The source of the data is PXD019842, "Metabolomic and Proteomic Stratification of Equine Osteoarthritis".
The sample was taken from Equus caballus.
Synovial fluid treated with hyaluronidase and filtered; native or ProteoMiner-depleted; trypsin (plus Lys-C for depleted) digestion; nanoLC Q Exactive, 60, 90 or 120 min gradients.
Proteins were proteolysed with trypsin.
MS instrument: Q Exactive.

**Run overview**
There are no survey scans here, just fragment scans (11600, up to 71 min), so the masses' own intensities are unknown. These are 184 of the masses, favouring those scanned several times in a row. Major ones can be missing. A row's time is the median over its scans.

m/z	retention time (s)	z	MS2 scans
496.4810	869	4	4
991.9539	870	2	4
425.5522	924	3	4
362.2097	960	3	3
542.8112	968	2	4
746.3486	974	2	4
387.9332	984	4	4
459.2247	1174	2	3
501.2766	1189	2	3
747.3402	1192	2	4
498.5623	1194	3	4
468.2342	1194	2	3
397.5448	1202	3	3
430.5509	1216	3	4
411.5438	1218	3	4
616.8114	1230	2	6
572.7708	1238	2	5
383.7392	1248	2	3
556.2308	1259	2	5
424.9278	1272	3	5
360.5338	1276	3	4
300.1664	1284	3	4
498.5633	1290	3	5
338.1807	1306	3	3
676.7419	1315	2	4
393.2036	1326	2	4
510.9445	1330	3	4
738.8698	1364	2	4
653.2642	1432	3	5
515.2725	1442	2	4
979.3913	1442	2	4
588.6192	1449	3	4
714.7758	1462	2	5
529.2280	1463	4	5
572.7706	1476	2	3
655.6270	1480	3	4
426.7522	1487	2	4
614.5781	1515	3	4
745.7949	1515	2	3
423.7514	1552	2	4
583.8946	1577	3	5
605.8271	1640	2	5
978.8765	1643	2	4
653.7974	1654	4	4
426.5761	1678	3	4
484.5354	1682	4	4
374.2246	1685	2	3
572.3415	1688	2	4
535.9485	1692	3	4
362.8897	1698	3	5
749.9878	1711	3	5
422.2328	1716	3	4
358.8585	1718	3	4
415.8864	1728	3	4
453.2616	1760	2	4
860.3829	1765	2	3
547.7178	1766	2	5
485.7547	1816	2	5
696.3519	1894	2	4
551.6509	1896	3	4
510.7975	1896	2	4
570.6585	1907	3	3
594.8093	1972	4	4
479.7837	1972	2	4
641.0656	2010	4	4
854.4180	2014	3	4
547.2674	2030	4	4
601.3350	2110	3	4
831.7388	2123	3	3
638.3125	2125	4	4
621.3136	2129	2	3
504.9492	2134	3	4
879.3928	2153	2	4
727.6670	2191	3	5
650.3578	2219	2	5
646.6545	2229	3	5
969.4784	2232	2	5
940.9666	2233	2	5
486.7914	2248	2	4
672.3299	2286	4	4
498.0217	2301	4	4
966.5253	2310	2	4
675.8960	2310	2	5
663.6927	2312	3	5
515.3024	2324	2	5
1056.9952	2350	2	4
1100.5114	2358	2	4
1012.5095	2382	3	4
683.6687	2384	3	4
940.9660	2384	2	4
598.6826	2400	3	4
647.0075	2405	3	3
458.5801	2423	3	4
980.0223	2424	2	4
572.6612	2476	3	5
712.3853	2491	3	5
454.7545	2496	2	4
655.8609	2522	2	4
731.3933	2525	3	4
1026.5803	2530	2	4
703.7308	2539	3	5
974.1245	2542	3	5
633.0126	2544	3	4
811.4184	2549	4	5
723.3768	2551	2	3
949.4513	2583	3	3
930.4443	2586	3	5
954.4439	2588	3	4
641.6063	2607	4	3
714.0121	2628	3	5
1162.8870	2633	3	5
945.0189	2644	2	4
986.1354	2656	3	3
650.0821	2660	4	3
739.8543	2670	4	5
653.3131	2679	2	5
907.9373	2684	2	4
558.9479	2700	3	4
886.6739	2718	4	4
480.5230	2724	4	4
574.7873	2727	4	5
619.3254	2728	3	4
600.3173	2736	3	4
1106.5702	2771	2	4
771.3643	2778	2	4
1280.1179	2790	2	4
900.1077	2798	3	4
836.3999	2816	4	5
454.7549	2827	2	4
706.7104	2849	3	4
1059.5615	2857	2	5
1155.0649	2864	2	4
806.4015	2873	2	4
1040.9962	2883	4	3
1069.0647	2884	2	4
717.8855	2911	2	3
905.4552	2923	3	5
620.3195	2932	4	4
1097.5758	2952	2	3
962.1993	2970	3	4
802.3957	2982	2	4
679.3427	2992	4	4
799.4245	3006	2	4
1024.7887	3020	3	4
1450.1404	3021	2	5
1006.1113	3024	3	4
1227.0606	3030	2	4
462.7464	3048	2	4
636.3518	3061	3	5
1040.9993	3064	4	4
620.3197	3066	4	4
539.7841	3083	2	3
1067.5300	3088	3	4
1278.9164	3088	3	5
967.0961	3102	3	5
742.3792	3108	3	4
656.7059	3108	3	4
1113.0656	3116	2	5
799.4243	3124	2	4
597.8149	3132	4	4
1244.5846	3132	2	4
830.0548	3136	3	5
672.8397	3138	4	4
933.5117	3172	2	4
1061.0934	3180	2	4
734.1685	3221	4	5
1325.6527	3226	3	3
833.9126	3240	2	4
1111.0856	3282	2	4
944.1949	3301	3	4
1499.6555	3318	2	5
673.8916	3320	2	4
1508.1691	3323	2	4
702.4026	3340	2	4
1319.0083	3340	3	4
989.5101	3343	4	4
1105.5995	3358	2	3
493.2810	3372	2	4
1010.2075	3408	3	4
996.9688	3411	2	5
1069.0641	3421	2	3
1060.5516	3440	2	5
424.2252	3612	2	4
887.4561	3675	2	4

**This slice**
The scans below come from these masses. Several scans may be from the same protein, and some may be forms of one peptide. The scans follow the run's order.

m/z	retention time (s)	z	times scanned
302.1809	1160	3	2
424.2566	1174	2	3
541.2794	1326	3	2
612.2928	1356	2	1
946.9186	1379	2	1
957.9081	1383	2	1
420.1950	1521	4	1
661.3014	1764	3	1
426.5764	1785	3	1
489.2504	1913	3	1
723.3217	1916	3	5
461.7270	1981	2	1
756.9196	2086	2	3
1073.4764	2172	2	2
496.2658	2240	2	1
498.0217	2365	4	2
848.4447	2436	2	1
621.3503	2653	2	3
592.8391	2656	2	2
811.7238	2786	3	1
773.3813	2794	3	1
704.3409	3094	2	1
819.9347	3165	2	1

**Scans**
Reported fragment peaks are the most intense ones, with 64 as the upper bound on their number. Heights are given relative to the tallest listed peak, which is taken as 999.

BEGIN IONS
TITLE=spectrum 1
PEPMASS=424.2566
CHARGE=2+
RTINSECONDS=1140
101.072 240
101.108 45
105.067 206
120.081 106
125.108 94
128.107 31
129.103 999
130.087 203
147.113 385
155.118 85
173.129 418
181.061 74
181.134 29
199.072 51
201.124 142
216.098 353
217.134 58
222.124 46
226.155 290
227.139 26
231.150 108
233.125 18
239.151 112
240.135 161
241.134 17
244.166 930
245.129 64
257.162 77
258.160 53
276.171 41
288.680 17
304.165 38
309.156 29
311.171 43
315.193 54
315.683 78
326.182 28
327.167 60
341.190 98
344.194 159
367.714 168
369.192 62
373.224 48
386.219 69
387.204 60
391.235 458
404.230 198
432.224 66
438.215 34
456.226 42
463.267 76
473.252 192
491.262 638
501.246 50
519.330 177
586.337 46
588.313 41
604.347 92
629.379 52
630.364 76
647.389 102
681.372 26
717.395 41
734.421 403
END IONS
Possible peptides:
1. LSQKFPK	99%
Protein: Albumin (ALB, P35747)
Peak annotations:
101.07: immonium Q
101.11: immonium K
120.08: immonium F
129.10: y1-H2O
130.09: y1-NH3
147.11: y1
173.13: a2
201.12: b2
216.10: internal SQ
217.13: internal FP-CO
226.16: y2-H2O
227.14: y2-NH3
244.17: y2
245.13: internal FP
257.16: internal QK
276.17: internal KF
311.17: b3-H2O
315.68: y5-NH3^2+
326.18: internal SQK-H2O
344.19: internal SQK
367.71: y6^2+
373.22: y3-H2O
391.24: y3
404.23: internal QKF
491.26: internal SQKF
519.33: y4
586.34: b5-H2O
604.35: b5
630.36: y5-NH3
647.39: y5
717.40: y6-NH3
734.42: y6

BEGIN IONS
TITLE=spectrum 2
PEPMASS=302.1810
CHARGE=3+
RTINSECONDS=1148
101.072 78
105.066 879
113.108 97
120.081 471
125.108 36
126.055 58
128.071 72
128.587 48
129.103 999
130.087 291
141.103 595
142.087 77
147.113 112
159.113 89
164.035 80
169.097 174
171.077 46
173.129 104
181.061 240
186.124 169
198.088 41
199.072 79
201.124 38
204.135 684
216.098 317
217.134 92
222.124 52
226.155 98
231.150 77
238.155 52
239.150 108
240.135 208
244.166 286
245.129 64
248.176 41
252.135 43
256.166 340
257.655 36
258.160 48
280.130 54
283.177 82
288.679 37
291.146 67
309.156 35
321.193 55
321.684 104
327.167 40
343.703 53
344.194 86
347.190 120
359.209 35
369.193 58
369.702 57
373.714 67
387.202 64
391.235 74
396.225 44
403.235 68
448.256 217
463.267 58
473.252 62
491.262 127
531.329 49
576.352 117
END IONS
Compared with scan 1, the neutral mass is about 57.02 Da heavier. The peaks in common include that scan's b2, y1, y2 and y3. Shifted by that mass, divided by the ion's charge: scan 1's y4 to 576.35, y6^2+ to 396.23.
Possible peptides:
1. LSQK(cam)FPK	85%
Protein: Albumin (ALB, P35747)
Peak annotations:
101.07: immonium Q
120.08: immonium F
129.10: y1-H2O
130.09: y1-NH3
147.11: y1
173.13: a2
201.12: b2
226.16: y2-H2O
244.17: y2
257.66: b4^2+
288.68: y4^2+
344.19: y5-NH3^2+
391.24: y3
396.23: y6^2+
576.35: y4

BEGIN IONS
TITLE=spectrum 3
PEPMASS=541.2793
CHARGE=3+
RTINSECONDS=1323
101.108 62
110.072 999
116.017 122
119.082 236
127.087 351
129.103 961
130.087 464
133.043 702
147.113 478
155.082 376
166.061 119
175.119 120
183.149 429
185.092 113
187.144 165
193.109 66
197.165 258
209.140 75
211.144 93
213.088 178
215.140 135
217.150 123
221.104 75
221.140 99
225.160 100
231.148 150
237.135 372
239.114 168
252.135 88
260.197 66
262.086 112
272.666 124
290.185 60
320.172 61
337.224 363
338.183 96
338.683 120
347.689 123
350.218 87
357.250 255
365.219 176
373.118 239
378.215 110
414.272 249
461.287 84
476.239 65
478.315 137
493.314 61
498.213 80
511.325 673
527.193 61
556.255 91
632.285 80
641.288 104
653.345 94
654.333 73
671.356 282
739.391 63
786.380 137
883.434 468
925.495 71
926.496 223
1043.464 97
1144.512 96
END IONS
Possible peptides:
1. KIVHTC(cam)PDC(cam)PGPIK	99%
Protein: Fetuin B (FETUB, F6RRV1)
Peak annotations:
101.11: a1
110.07: immonium H
127.09: internal PG-CO
129.10: y1-H2O
130.09: y1-NH3
133.04: immonium C(cam)
147.11: y1
155.08: internal PG
183.15: internal PI-CO
185.09: internal PD-CO
209.14: internal VH-CO
211.14: internal PI
213.09: internal PD
221.10: internal HT-H2O
225.16: b2-NH3
231.15: b4-NH3^2+
237.14: internal VH
239.11: internal HT
252.14: internal PGP
260.20: y2
262.09: internal TC(cam)
290.19: b5^2+
320.17: internal VHT-H2O
338.18: internal VHT
350.22: internal IVH
357.25: y3
365.22: internal PGPI
373.12: internal C(cam)PD
414.27: y4
461.29: b4-NH3
476.24: b8^2+
478.32: b4
498.21: internal VHTC(cam)
511.33: y5
527.19: internal PDC(cam)PG
556.26: b9^2+
632.29: y11-H2O^2+
641.29: y11^2+
654.33: y6-NH3
671.36: y6
739.39: b6
786.38: y7
883.43: y8
1043.46: y9
1144.51: y10

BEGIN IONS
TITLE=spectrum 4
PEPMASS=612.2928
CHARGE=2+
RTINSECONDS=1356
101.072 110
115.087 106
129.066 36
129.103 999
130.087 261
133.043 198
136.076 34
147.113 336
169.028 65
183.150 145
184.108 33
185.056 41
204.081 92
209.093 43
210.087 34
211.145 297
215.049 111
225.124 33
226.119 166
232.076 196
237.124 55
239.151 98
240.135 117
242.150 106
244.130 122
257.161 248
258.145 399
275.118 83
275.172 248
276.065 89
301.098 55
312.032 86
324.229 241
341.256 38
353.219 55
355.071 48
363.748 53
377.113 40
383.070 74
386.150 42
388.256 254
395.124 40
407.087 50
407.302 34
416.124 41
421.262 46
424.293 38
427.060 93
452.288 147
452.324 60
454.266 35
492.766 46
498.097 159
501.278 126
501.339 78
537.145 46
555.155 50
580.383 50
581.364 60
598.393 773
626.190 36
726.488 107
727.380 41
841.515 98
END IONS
Possible peptides:
1. AC(cam)C(triox)DKPLLQK	90%
Protein: Albumin (ALB, P35747)
Peak annotations:
101.07: immonium Q
129.10: y1-H2O
130.09: y1-NH3
133.04: immonium C(cam)
147.11: y1
183.15: internal PL-CO
204.08: a2
211.15: internal PL
232.08: b2
242.15: internal LQ
244.13: internal DK
257.16: y2-H2O
258.15: y2-NH3
275.17: y2
312.03: internal C(cam)C(triox)
324.23: internal PLL
355.07: a3
363.75: y6^2+
383.07: b3
388.26: y3
395.12: internal C(triox)DK
421.26: y7^2+
427.06: internal C(cam)C(triox)D
452.29: internal PLLQ
452.32: internal KPLL
454.27: internal DKPL
498.10: b4
501.34: y4
555.16: internal C(cam)C(triox)DK
581.36: y5-NH3
598.39: y5
626.19: b5
726.49: y6
841.52: y7

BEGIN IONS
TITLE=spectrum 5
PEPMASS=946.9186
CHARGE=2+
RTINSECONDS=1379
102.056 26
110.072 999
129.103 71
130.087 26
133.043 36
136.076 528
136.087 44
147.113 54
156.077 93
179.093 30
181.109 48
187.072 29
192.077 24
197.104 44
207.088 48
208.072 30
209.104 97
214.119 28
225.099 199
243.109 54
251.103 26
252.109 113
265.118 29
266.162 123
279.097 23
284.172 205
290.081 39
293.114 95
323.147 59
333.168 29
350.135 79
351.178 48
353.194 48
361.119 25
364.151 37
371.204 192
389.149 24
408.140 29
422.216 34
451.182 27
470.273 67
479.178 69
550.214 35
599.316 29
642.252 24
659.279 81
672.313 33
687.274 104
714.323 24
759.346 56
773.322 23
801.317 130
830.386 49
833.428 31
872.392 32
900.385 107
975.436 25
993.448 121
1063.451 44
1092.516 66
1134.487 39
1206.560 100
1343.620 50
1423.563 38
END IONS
Possible peptides:
1. ADYEAHNVYAC(cam)EVSHK	99%
Protein: Ig-like domain-containing protein (A0A3Q2LJM7)
Peak annotations:
102.06: immonium E
110.07: immonium H
129.10: y1-H2O
130.09: y1-NH3
133.04: immonium C(cam)
136.08: immonium Y
147.11: y1
181.11: internal AH-CO
187.07: b2
197.10: internal SH-CO
207.09: internal SH-H2O
209.10: internal AH
214.12: internal NV
225.10: internal SH
251.10: internal DY-CO
252.11: internal HN
265.12: internal YE-CO
266.16: y2-H2O
279.10: internal DY
284.17: y2
290.08: internal C(cam)E
293.11: internal YE
323.15: internal AHN
350.14: b3
351.18: internal HNV
353.19: y3-H2O
361.12: internal AC(cam)E
364.15: internal YEA
371.20: y3
389.15: internal C(cam)EV
408.14: internal DYE
422.22: internal AHNV
451.18: a4
470.27: y4
479.18: b4
550.21: b5
599.32: y5
659.28: a6
672.31: y11^2+
687.27: b6
759.35: y6
773.32: a7
801.32: b7
830.39: y7
872.39: a8
900.39: b8
975.44: y8-H2O
993.45: y8
1063.45: b9
1092.52: y9
1134.49: b10
1206.56: y10
1343.62: y11
1423.56: b12

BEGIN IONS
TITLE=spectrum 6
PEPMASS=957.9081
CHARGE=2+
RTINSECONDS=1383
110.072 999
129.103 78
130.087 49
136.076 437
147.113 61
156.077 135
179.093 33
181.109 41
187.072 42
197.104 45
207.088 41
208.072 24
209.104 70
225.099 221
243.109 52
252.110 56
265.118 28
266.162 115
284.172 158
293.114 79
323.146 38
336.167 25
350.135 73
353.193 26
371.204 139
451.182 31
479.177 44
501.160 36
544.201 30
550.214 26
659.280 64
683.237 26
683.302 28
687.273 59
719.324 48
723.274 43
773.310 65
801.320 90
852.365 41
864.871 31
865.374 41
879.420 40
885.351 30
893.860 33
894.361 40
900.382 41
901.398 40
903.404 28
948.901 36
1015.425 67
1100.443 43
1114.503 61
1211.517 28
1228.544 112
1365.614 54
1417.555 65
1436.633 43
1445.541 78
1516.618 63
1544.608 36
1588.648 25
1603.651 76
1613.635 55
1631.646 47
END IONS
Compared with scan 5, the neutral mass is about 21.98 Da heavier. The peaks in common include that scan's b4, b5, b6, b7, b8, y1, y2 and y3. Shifted by that mass: that scan's b12 to 1445.54, y7 to 852.37, y8 to 1015.43, y9 to 1114.50, y10 to 1228.54.
Possible peptides:
1. ADYEAHNVYAC(cam)EVSHK with a sodium ion in place of a proton (+21.982 Da); the site is not settled	90%
Protein: Ig-like domain-containing protein (A0A3Q2LJM7)
Peak annotations:
110.07: immonium H
129.10: y1-H2O
130.09: y1-NH3
136.08: immonium Y
147.11: y1
181.11: internal AH-CO
187.07: b2
197.10: internal SH-CO
207.09: internal SH-H2O
209.10: internal AH
225.10: internal SH
252.11: internal HN
265.12: internal YE-CO
266.16: y2-H2O
284.17: y2
293.11: internal YE
323.15: internal AHN
350.14: b3
353.19: y3-H2O
371.20: y3
451.18: a4
479.18: b4
550.21: b5
659.28: a6
683.30: y11^2+
687.27: b6
723.27: b12^2+
801.32: b7
852.37: y7
864.87: y14^2+
865.37: y14^2+ isotope
900.38: b8
948.90: parent-H2O^2+
1015.43: y8
1114.50: y9
1211.52: y10-NH3
1228.54: y10
1417.56: a12
1436.63: y12
1445.54: b12
1516.62: a13
1544.61: b13
1603.65: a14
1613.64: b14-H2O
1631.65: b14

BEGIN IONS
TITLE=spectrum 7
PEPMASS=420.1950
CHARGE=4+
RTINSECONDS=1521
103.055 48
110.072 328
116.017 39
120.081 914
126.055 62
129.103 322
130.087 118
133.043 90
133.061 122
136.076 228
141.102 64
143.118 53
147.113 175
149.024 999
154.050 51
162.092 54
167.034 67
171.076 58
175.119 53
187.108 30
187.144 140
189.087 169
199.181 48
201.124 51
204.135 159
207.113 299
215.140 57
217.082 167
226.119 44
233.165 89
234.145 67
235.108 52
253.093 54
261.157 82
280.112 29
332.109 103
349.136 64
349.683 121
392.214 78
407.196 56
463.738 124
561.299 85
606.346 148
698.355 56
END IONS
Possible peptides:
1. SEDC(cam)FILDHGK(cam)DGK	45%
2. SEDC(cam)FILDHGKD(cam)GK	25%
Positional isomers that this scan does not fully resolve.
Protein: Gelsolin (GSN, Q28372), if the peptide is right
Peak annotations, assuming the first:
110.07: immonium H
120.08: immonium F
129.10: y1-H2O
130.09: y1-NH3
133.04: immonium C(cam)
147.11: y1
187.11: y2-NH3
189.09: a2
204.14: y2
217.08: b2
253.09: internal DH
332.11: b3
349.68: y6^2+
407.20: y7^2+
463.74: y8^2+
561.30: y5
698.36: y6

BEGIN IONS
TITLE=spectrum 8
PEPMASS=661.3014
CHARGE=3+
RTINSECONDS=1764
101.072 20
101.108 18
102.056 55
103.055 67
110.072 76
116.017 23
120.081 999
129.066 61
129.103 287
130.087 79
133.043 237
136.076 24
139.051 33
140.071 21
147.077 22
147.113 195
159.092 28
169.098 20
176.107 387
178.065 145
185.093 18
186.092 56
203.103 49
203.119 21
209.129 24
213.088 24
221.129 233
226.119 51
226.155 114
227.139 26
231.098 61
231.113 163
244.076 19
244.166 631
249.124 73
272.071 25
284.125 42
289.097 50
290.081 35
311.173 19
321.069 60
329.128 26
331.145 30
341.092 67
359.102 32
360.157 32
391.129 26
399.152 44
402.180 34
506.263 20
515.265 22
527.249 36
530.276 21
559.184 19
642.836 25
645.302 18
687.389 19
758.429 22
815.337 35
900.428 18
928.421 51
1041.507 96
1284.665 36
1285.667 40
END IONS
Possible peptides:
1. FTEC(cam)C(cam)PADDKAGC(cam)LIPK	90%
Protein: a variant or close relative of Albumin (ALB, P35747)
Peak annotations:
101.07: internal AG-CO
101.11: immonium K
102.06: immonium E
120.08: immonium F
129.07: internal AG
129.10: y1-H2O
130.09: y1-NH3
133.04: immonium C(cam)
147.11: y1
169.10: internal PA
203.10: internal TE-CO
213.09: internal TE-H2O
221.13: a2
226.16: y2-H2O
227.14: y2-NH3
231.10: internal TE
231.11: b2-H2O
244.17: y2
249.12: b2
272.07: internal EC(cam)-H2O
284.13: internal PAD
289.10: internal AGC(cam)
290.08: internal EC(cam)
321.07: internal C(cam)C(cam)
329.13: internal C(cam)PA
331.15: internal GC(cam)L
360.16: b3-H2O
391.13: internal TEC(cam)
399.15: internal PADD
402.18: internal AGC(cam)L
527.25: internal PADDK
642.84: y12^2+
687.39: y6
758.43: y7
1284.67: y12
1285.67: y12 isotope

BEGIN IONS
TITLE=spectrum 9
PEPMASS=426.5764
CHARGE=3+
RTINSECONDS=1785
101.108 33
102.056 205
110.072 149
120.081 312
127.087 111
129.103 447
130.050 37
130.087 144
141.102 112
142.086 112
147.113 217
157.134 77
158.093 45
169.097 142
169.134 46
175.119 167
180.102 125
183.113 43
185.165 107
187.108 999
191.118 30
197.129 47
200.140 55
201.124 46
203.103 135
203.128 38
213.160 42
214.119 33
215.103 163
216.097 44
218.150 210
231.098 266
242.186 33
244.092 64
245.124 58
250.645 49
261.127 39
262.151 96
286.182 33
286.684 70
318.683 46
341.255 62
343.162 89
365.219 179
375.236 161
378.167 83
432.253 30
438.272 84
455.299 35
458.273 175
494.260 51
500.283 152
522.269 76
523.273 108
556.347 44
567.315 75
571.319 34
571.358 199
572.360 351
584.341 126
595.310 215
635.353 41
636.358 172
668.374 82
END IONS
Possible peptides:
1. KLVNEVTEFAK	99%
Protein: Albumin (ALB, P35747)
Peak annotations:
101.11: a1
102.06: immonium E
120.08: immonium F
129.10: y1-H2O
130.09: y1-NH3
147.11: y1
183.11: y3^2+
200.14: y2-H2O
201.12: y2-NH3
218.15: y2
242.19: b2
341.26: b3
343.16: internal VNE
365.22: y3
378.17: internal TEF
438.27: b4-NH3
455.30: b4
494.26: y4
556.35: a5
567.32: b5-NH3
584.34: b5
595.31: y5

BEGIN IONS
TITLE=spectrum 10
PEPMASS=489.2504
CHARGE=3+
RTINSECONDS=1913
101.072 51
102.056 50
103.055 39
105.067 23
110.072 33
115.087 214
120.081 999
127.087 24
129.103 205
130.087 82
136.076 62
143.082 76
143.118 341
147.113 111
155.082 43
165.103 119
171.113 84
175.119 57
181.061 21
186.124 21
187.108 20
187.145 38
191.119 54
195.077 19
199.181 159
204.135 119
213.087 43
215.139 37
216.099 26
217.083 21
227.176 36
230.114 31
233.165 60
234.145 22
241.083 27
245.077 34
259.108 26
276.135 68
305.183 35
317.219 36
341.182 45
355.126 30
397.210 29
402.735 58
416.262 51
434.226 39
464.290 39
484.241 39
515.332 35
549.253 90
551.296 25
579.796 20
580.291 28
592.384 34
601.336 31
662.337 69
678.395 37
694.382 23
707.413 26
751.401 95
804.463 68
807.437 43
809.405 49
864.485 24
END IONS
Possible peptides:
1. AAFQEDPDKFLGK	99%
Protein: Albumin (ALB, P35747)
Peak annotations:
101.07: immonium Q
102.06: immonium E
115.09: a2
120.08: immonium F
129.10: y1-H2O
130.09: y1-NH3
143.08: b2
143.12: internal LG-CO
147.11: y1
171.11: internal LG
186.12: y2-H2O
187.11: y2-NH3
204.14: y2
213.09: internal DP
217.08: internal ED-CO
245.08: internal ED
276.14: internal FQ
317.22: y3
341.18: internal PDK
402.74: y7^2+
464.29: y4
579.80: y10-H2O^2+
580.29: y10-NH3^2+
592.38: y5
601.34: internal PDKFL
662.34: y11^2+
707.41: y6
804.46: y7

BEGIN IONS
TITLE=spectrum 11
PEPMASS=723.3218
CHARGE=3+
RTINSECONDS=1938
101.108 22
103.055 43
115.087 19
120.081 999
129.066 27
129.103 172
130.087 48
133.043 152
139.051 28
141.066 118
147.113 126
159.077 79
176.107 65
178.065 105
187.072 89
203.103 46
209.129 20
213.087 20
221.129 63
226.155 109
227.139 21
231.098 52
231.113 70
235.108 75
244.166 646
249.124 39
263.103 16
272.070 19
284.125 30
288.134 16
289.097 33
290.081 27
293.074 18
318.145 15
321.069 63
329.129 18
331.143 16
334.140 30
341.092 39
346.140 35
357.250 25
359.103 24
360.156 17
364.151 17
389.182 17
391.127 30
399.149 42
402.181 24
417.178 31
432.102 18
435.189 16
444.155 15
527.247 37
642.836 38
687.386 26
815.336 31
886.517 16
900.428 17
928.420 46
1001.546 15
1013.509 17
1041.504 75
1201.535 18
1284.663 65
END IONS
Against scan 8, the neutral mass is about 186.06 Da heavier. The peaks in common include scan 8's y1, y2, y6, y12 and y12^2+. Moved by the same mass: that scan's b2 to 435.19 (b4 here).
Possible peptides:
1. ADFTEC(cam)C(cam)PADDKAGC(cam)LIPK	99%
Protein: a variant or close relative of Albumin (ALB, P35747)
Peak annotations:
101.11: immonium K
120.08: immonium F
129.07: internal AG
129.10: y1-H2O
130.09: y1-NH3
133.04: immonium C(cam)
147.11: y1
159.08: a2
187.07: b2
203.10: internal TE-CO
213.09: internal TE-H2O
221.13: internal FT-CO
226.16: y2-H2O
227.14: y2-NH3
231.10: internal TE
231.11: internal FT-H2O
235.11: internal DF-CO
244.17: y2
249.12: internal FT
263.10: internal DF
272.07: internal EC(cam)-H2O
284.13: internal PAD
289.10: internal AGC(cam)
290.08: internal EC(cam)
293.07: internal C(cam)C(cam)-CO
321.07: internal C(cam)C(cam)
329.13: internal C(cam)PA
331.14: internal GC(cam)L
334.14: b3
346.14: internal DFT-H2O
357.25: y3
364.15: internal DFT
391.13: internal TEC(cam)
399.15: internal PADD
402.18: internal AGC(cam)L
417.18: b4-H2O
435.19: b4
444.16: internal C(cam)PAD
527.25: internal PADDK
642.84: y12^2+
687.39: y6
886.52: y8
1001.55: y9
1284.66: y12

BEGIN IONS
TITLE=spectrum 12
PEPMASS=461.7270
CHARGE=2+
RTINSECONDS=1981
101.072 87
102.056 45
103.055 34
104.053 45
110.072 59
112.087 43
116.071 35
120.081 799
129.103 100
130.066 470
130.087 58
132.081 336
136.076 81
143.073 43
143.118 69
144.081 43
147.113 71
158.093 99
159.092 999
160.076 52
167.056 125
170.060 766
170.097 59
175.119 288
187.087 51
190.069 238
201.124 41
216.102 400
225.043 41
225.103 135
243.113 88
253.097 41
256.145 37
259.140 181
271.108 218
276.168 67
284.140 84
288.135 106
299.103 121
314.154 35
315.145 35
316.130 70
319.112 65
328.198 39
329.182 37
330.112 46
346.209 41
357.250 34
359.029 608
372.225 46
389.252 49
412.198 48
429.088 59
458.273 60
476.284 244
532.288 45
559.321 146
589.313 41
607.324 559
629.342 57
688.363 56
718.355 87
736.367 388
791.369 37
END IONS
Possible peptides:
1. WEMSLTR	99%
Protein: Corticosteroid-binding globulin (SERPINA6, F7DRS2)
Peak annotations:
102.06: immonium E
104.05: immonium M
112.09: immonium R-NH3
158.09: y1-NH3
159.09: immonium W
175.12: y1
259.14: y2-NH3
276.17: y2
288.14: a2
316.13: b2
372.23: y3-NH3
389.25: y3
458.27: y4-H2O
476.28: y4
589.31: y5-H2O
607.32: y5
718.36: y6-H2O
736.37: y6

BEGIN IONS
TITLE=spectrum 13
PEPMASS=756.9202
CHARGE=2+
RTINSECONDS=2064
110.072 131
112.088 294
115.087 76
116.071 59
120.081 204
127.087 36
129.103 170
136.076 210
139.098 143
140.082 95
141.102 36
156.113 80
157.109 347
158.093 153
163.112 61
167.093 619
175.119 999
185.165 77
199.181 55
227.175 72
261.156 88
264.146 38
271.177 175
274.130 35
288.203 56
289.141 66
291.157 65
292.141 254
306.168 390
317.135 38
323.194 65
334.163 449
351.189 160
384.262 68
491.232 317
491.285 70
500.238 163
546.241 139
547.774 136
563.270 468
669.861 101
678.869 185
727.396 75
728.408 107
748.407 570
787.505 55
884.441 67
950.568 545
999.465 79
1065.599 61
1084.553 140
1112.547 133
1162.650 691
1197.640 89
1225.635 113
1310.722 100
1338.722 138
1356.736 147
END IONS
Possible peptides:
1. RH(cam)PDYSVSLLLR	90%
Protein: Albumin (ALB, P35747)
Peak annotations:
110.07: immonium H
112.09: immonium R-NH3
136.08: immonium Y
157.11: y1-H2O
158.09: y1-NH3
175.12: y1
199.18: internal LL-CO
227.18: internal LL
264.15: internal H(cam)P-CO
271.18: y2-NH3
288.20: y2
292.14: internal H(cam)P
323.19: a2
334.16: b2-NH3
351.19: b2
384.26: y3-NH3
491.23: b8-H2O^2+
500.24: b8^2+
546.24: b4-NH3
547.77: b9-H2O^2+
563.27: b4
669.86: b11^2+
678.87: y11^2+
748.41: parent-NH3^2+
787.51: y7
950.57: y8
999.47: b8
1065.60: y9
1084.55: a9
1112.55: b9
1162.65: y10
1197.64: a10
1225.64: b10
1310.72: a11
1338.72: b11
1356.74: y11

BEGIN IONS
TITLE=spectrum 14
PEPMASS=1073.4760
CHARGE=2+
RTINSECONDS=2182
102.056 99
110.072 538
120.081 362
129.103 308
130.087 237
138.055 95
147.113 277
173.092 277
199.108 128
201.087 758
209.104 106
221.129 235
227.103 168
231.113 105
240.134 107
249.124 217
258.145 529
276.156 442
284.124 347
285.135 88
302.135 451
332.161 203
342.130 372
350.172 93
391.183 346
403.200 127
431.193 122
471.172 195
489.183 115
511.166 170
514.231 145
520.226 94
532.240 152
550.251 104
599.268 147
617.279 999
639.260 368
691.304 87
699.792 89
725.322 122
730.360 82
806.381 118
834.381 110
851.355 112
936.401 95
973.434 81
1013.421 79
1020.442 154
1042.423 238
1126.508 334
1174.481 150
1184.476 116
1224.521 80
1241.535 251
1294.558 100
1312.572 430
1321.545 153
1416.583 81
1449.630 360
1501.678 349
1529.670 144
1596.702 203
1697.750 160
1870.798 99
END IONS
Possible peptides: not identified

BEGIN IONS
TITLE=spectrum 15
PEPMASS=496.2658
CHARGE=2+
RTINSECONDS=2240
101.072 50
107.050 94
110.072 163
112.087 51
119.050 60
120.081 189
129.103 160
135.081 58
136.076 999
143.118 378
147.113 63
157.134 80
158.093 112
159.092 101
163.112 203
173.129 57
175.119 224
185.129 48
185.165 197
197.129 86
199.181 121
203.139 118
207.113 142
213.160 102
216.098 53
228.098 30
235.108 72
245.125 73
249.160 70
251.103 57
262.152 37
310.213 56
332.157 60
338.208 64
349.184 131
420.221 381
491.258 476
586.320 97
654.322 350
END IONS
Possible peptides:
1. (pyro)-QLIYAASSR	99%
Protein: Ig-like domain-containing protein (A0A9L0R052)
Peak annotations:
101.07: immonium Q
112.09: immonium R-NH3
136.08: immonium Y
158.09: y1-NH3
175.12: y1
197.13: a2
207.11: b2-H2O
235.11: internal YA
245.13: y2-NH3
262.15: y2
310.21: a3
332.16: y3-NH3
338.21: b3
349.18: y3
420.22: y4
491.26: y5
654.32: y6

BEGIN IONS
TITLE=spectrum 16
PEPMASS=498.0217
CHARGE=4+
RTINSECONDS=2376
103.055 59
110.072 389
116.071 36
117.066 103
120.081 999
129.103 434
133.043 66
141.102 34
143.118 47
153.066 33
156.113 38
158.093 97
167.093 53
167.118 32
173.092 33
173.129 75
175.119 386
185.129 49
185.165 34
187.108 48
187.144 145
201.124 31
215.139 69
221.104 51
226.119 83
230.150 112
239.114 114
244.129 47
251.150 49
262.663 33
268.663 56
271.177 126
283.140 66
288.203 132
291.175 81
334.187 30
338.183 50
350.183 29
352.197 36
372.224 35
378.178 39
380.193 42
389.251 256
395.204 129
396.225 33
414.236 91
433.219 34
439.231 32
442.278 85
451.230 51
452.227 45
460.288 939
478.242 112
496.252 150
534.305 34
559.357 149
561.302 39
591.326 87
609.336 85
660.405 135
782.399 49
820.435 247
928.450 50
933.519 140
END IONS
Possible peptides:
1. (cam)-SLHTLFGDKLC(cam)TVATLR	55%
2. SLH(cam)TLFGDKLC(cam)TVATLR	20%
Positional isomers that this scan does not fully resolve.
Protein: Albumin (ALB, P35747), if the peptide is right
Peak annotations, assuming the first:
110.07: immonium H
117.07: a1
120.08: immonium F
133.04: immonium C(cam)
158.09: y1-NH3
173.09: internal AT
173.13: internal TV-CO
175.12: y1
187.14: internal TL-CO
201.12: internal TV
215.14: internal TL
221.10: internal HT-H2O
230.15: a2
239.11: internal HT
244.13: internal DK
251.15: internal LH
271.18: y2-NH3
288.20: y2
334.19: internal LHT-H2O
352.20: internal LHT
372.22: y3-NH3
389.25: y3
395.20: b3
414.24: internal GDKL
442.28: y4-H2O
460.29: y4
478.24: b4-H2O
496.25: b4
559.36: y5
591.33: b5-H2O
609.34: b5
660.41: y6
820.44: y7
928.45: b8
933.52: y8

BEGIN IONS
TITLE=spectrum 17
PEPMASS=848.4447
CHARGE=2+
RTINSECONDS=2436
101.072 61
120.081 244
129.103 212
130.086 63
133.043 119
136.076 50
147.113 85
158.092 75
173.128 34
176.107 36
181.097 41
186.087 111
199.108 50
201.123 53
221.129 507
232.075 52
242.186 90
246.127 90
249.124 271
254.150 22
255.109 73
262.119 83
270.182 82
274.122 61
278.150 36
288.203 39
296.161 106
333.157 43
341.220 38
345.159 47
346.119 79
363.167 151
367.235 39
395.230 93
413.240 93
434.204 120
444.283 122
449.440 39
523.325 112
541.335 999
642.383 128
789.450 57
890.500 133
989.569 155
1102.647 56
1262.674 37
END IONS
Possible peptides:
1. TFNAC(cam)IVTFTPPTVK	99%
Protein: Immunoglobulin heavy constant epsilon (IGHE, A0A9L0S2W4)
Peak annotations:
120.08: immonium F
129.10: y1-H2O
130.09: y1-NH3
133.04: immonium C(cam)
147.11: y1
158.09: internal NA-CO
173.13: internal VT-CO
181.10: internal TP-H2O
186.09: internal NA
199.11: internal TP
201.12: internal VT
221.13: a2
232.08: internal AC(cam)
246.13: internal C(cam)I-CO
249.12: b2
262.12: internal FN
274.12: internal C(cam)I
278.15: internal TPP-H2O
296.16: internal TPP
333.16: internal FNA
345.16: b3-H2O
346.12: internal NAC(cam)
363.17: b3
395.23: y7^2+
434.20: b4
444.28: y4
523.33: y5-H2O
541.34: y5
642.38: y6
789.45: y7
890.50: y8
989.57: y9
1102.65: y10
1262.67: y11

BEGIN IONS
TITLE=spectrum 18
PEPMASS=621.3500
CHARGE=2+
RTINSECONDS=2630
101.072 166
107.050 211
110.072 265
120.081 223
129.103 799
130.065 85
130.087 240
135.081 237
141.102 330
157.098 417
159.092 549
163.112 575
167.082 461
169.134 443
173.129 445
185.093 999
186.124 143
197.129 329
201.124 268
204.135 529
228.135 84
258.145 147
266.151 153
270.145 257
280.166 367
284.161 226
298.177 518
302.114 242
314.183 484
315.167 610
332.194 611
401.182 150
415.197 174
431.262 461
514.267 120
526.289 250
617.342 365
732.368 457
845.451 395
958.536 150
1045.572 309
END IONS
Possible peptides: unidentified

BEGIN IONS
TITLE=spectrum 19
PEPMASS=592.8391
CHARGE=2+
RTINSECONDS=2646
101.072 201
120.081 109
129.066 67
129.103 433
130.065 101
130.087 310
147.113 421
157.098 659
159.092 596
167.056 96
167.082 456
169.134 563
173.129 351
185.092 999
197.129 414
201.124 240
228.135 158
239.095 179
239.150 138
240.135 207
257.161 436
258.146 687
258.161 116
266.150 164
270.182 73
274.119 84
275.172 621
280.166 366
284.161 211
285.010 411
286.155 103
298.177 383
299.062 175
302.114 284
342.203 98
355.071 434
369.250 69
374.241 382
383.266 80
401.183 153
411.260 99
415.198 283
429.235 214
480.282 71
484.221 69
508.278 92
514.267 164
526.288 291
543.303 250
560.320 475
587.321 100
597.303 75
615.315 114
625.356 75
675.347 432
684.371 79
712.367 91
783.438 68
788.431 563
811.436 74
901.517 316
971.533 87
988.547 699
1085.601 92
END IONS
Possible peptides:
1. VPSILDWVQK	99%
Protein: Haptoglobin (LOC100067869, F6XWM5)
Peak annotations:
101.07: immonium Q
129.10: y1-H2O
130.09: y1-NH3
147.11: y1
157.10: internal PS-CO
159.09: immonium W
167.08: internal PS-H2O
169.13: a2
173.13: internal SI-CO
185.09: internal PS
197.13: b2
201.12: internal SI
228.14: internal VQ
257.16: y2-H2O
258.15: y2-NH3
258.16: internal WV-CO
266.15: b3-H2O
274.12: internal DW-CO
275.17: y2
280.17: internal PSI-H2O
284.16: b3
286.16: internal WV
298.18: internal PSI
302.11: internal DW
342.20: internal ILD
374.24: y3
401.18: internal DWV
411.26: internal PSIL
415.20: internal LDW
429.24: internal SILD
514.27: internal LDWV
526.29: internal PSILD
543.30: y9^2+
560.32: y4
625.36: b6
675.35: y5
712.37: internal PSILDW
783.44: a7
788.43: y6
811.44: b7
901.52: y7
988.55: y8
1085.60: y9

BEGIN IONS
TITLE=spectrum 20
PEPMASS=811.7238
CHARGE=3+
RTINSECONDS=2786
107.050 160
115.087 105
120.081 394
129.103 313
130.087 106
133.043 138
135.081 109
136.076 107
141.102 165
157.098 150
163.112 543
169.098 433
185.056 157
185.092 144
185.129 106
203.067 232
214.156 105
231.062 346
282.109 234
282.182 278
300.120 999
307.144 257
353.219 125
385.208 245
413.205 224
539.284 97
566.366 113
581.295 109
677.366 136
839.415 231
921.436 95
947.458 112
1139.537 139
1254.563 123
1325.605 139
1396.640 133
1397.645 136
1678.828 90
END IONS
Possible peptides:
1. DDLPSDLPALAADFAEDKEIC(cam)K	90%
Protein: Albumin (ALB, P35747)
Peak annotations:
120.08: immonium F
129.10: y1-H2O
130.09: y1-NH3
133.04: immonium C(cam)
203.07: a2
231.06: b2
282.11: internal PSD-H2O
282.18: internal LPA
300.12: internal PSD
307.14: y2
353.22: internal PALA
413.21: internal DLPS
539.28: internal PALAAD
581.30: internal PSDLPA
677.37: y5
839.42: y15^2+
921.44: y7
1139.54: y9
1254.56: y10
1325.61: y11
1396.64: y12
1397.65: y12 isotope

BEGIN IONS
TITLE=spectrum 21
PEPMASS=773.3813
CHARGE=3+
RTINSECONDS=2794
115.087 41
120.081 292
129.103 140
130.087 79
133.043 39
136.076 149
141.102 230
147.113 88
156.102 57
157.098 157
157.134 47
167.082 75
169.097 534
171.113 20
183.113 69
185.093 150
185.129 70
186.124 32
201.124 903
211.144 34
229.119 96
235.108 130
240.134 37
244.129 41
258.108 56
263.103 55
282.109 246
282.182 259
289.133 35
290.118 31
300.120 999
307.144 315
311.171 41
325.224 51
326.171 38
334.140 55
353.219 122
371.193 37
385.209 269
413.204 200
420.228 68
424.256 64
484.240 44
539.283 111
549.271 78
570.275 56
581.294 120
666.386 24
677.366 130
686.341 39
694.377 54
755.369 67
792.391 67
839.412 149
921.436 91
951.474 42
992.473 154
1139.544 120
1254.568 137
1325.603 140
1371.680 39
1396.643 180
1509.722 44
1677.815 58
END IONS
Compared with scan 20, this peptide measures about 115.03 Da lighter. Recurring here: scan 20's y2, y5, y7, y9, y10, y11, y12 and y15^2+.
Possible peptides:
1. DLPSDLPALAADFAEDKEIC(cam)K	99%
Protein: Albumin (ALB, P35747)
Peak annotations:
120.08: immonium F
129.10: y1-H2O
130.09: y1-NH3
133.04: immonium C(cam)
141.10: internal PA-CO
147.11: y1
157.10: internal PS-CO
157.13: internal AL-CO
167.08: internal PS-H2O
169.10: internal PA
185.09: internal PS
185.13: internal AL
201.12: a2
211.14: internal LP
229.12: b2
235.11: internal DF-CO
244.13: internal DK
258.11: internal AAD
263.10: internal DF
282.11: internal PSD-H2O
282.18: internal LPA
289.13: y2-H2O
290.12: y2-NH3
300.12: internal PSD
307.14: y2
326.17: b3
334.14: internal ADF
353.22: internal PALA
371.19: internal LAAD
385.21: a4
413.20: b4
420.23: y3
424.26: internal PALAA
539.28: internal PALAAD
549.27: y4
570.28: y9^2+
581.29: internal PSDLPA
677.37: y5
755.37: y13^2+
792.39: y6
839.41: y15^2+
921.44: y7
992.47: y8
1139.54: y9
1254.57: y10
1325.60: y11
1396.64: y12
1509.72: y13
1677.82: y15

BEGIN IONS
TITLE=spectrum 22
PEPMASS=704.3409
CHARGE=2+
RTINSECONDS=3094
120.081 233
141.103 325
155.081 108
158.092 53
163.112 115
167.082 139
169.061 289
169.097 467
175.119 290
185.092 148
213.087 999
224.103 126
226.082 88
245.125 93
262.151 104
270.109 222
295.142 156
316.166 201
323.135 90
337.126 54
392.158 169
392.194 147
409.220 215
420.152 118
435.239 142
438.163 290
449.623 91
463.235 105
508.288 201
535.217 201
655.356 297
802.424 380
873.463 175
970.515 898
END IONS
Possible peptides:
1. AN(-nh3)GPDPAFFVFSR	75%
Protein: Immunoglobulin heavy constant epsilon (IGHE, A0A9L0S2W4), if the peptide is right
Peak annotations:
120.08: immonium F
141.10: internal PA-CO
155.08: internal GP
158.09: y1-NH3
169.06: b2
169.10: internal PA
175.12: y1
185.09: internal PD-CO
213.09: internal PD
226.08: b3
245.13: y2-NH3
262.15: y2
270.11: internal GPD
295.14: a4
316.17: internal PAF
323.14: b4
392.19: y3-NH3
409.22: y3
420.15: b5-H2O
438.16: b5
463.24: internal PAFF
508.29: y4
535.22: b6
655.36: y5
802.42: y6
873.46: y7
970.52: y8

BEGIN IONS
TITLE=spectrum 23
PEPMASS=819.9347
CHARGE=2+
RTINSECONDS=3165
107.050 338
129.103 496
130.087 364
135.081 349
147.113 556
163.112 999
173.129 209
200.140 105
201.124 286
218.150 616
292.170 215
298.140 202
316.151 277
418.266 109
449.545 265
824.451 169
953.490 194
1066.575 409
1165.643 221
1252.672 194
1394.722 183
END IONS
Possible peptides:
1. LSDASVLEAALESLAK and a sodium ion in place of a proton (+21.982 Da), position not fixed by the fragments	90%
Protein: Fetuin B (FETUB, F6RRV1)
Peak annotations:
129.10: y1-H2O
130.09: y1-NH3
147.11: y1
173.13: a2
200.14: y2-H2O
201.12: b2
218.15: y2
298.14: b3-H2O
316.15: b3
418.27: y4
824.45: y8
953.49: y9
1066.58: y10
1165.64: y11
1252.67: y12

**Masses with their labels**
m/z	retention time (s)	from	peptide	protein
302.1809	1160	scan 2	LSQK(cam)FPK	ALB
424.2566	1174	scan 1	LSQKFPK	ALB
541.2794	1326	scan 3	KIVHTC(cam)PDC(cam)PGPIK	FETUB
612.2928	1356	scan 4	AC(cam)C(triox)DKPLLQK	ALB
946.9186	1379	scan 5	ADYEAHNVYAC(cam)EVSHK	Ig-like domain-containing protein (A0A3Q2LJM7)
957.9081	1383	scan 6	ADYEAHNVYAC(cam)EVSHK plus a sodium ion in place of a proton (+21.982 Da), site not determined	Ig-like domain-containing protein (A0A3Q2LJM7)
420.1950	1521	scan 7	SEDC(cam)FILDHGK(cam)DGK (only a guess)	GSN, if the peptide is right
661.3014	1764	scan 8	FTEC(cam)C(cam)PADDKAGC(cam)LIPK	a variant or close relative of ALB
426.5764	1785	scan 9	KLVNEVTEFAK	ALB
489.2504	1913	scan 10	AAFQEDPDKFLGK	ALB
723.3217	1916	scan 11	ADFTEC(cam)C(cam)PADDKAGC(cam)LIPK	a variant or close relative of ALB
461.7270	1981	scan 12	WEMSLTR	SERPINA6
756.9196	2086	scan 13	RH(cam)PDYSVSLLLR	ALB
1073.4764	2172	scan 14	unknown	-
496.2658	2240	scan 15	(pyro)-QLIYAASSR	Ig-like domain-containing protein (A0A9L0R052)
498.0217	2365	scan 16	(cam)-SLHTLFGDKLC(cam)TVATLR (uncertain)	ALB, if the peptide is right
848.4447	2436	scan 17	TFNAC(cam)IVTFTPPTVK	IGHE
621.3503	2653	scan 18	unknown	-
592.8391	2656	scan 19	VPSILDWVQK	Haptoglobin (F6XWM5)
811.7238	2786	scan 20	DDLPSDLPALAADFAEDKEIC(cam)K	ALB
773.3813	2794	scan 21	DLPSDLPALAADFAEDKEIC(cam)K	ALB
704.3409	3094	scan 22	AN(-nh3)GPDPAFFVFSR (uncertain)	IGHE, if the peptide is right
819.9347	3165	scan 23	LSDASVLEAALESLAK plus a sodium ion in place of a proton (+21.982 Da), site not determined	FETUB

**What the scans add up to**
- Scans 1, 2, 4, 8, 9, 10, 11, 13, 20 and 21: 9 peptides of Albumin (ALB, P35747) or of its close relatives. Scan 16 may belong here too.
- Scans 3 and 23: 2 peptides of Fetuin B (FETUB, F6RRV1). These scans cover residues 150-179 of its 371 residues.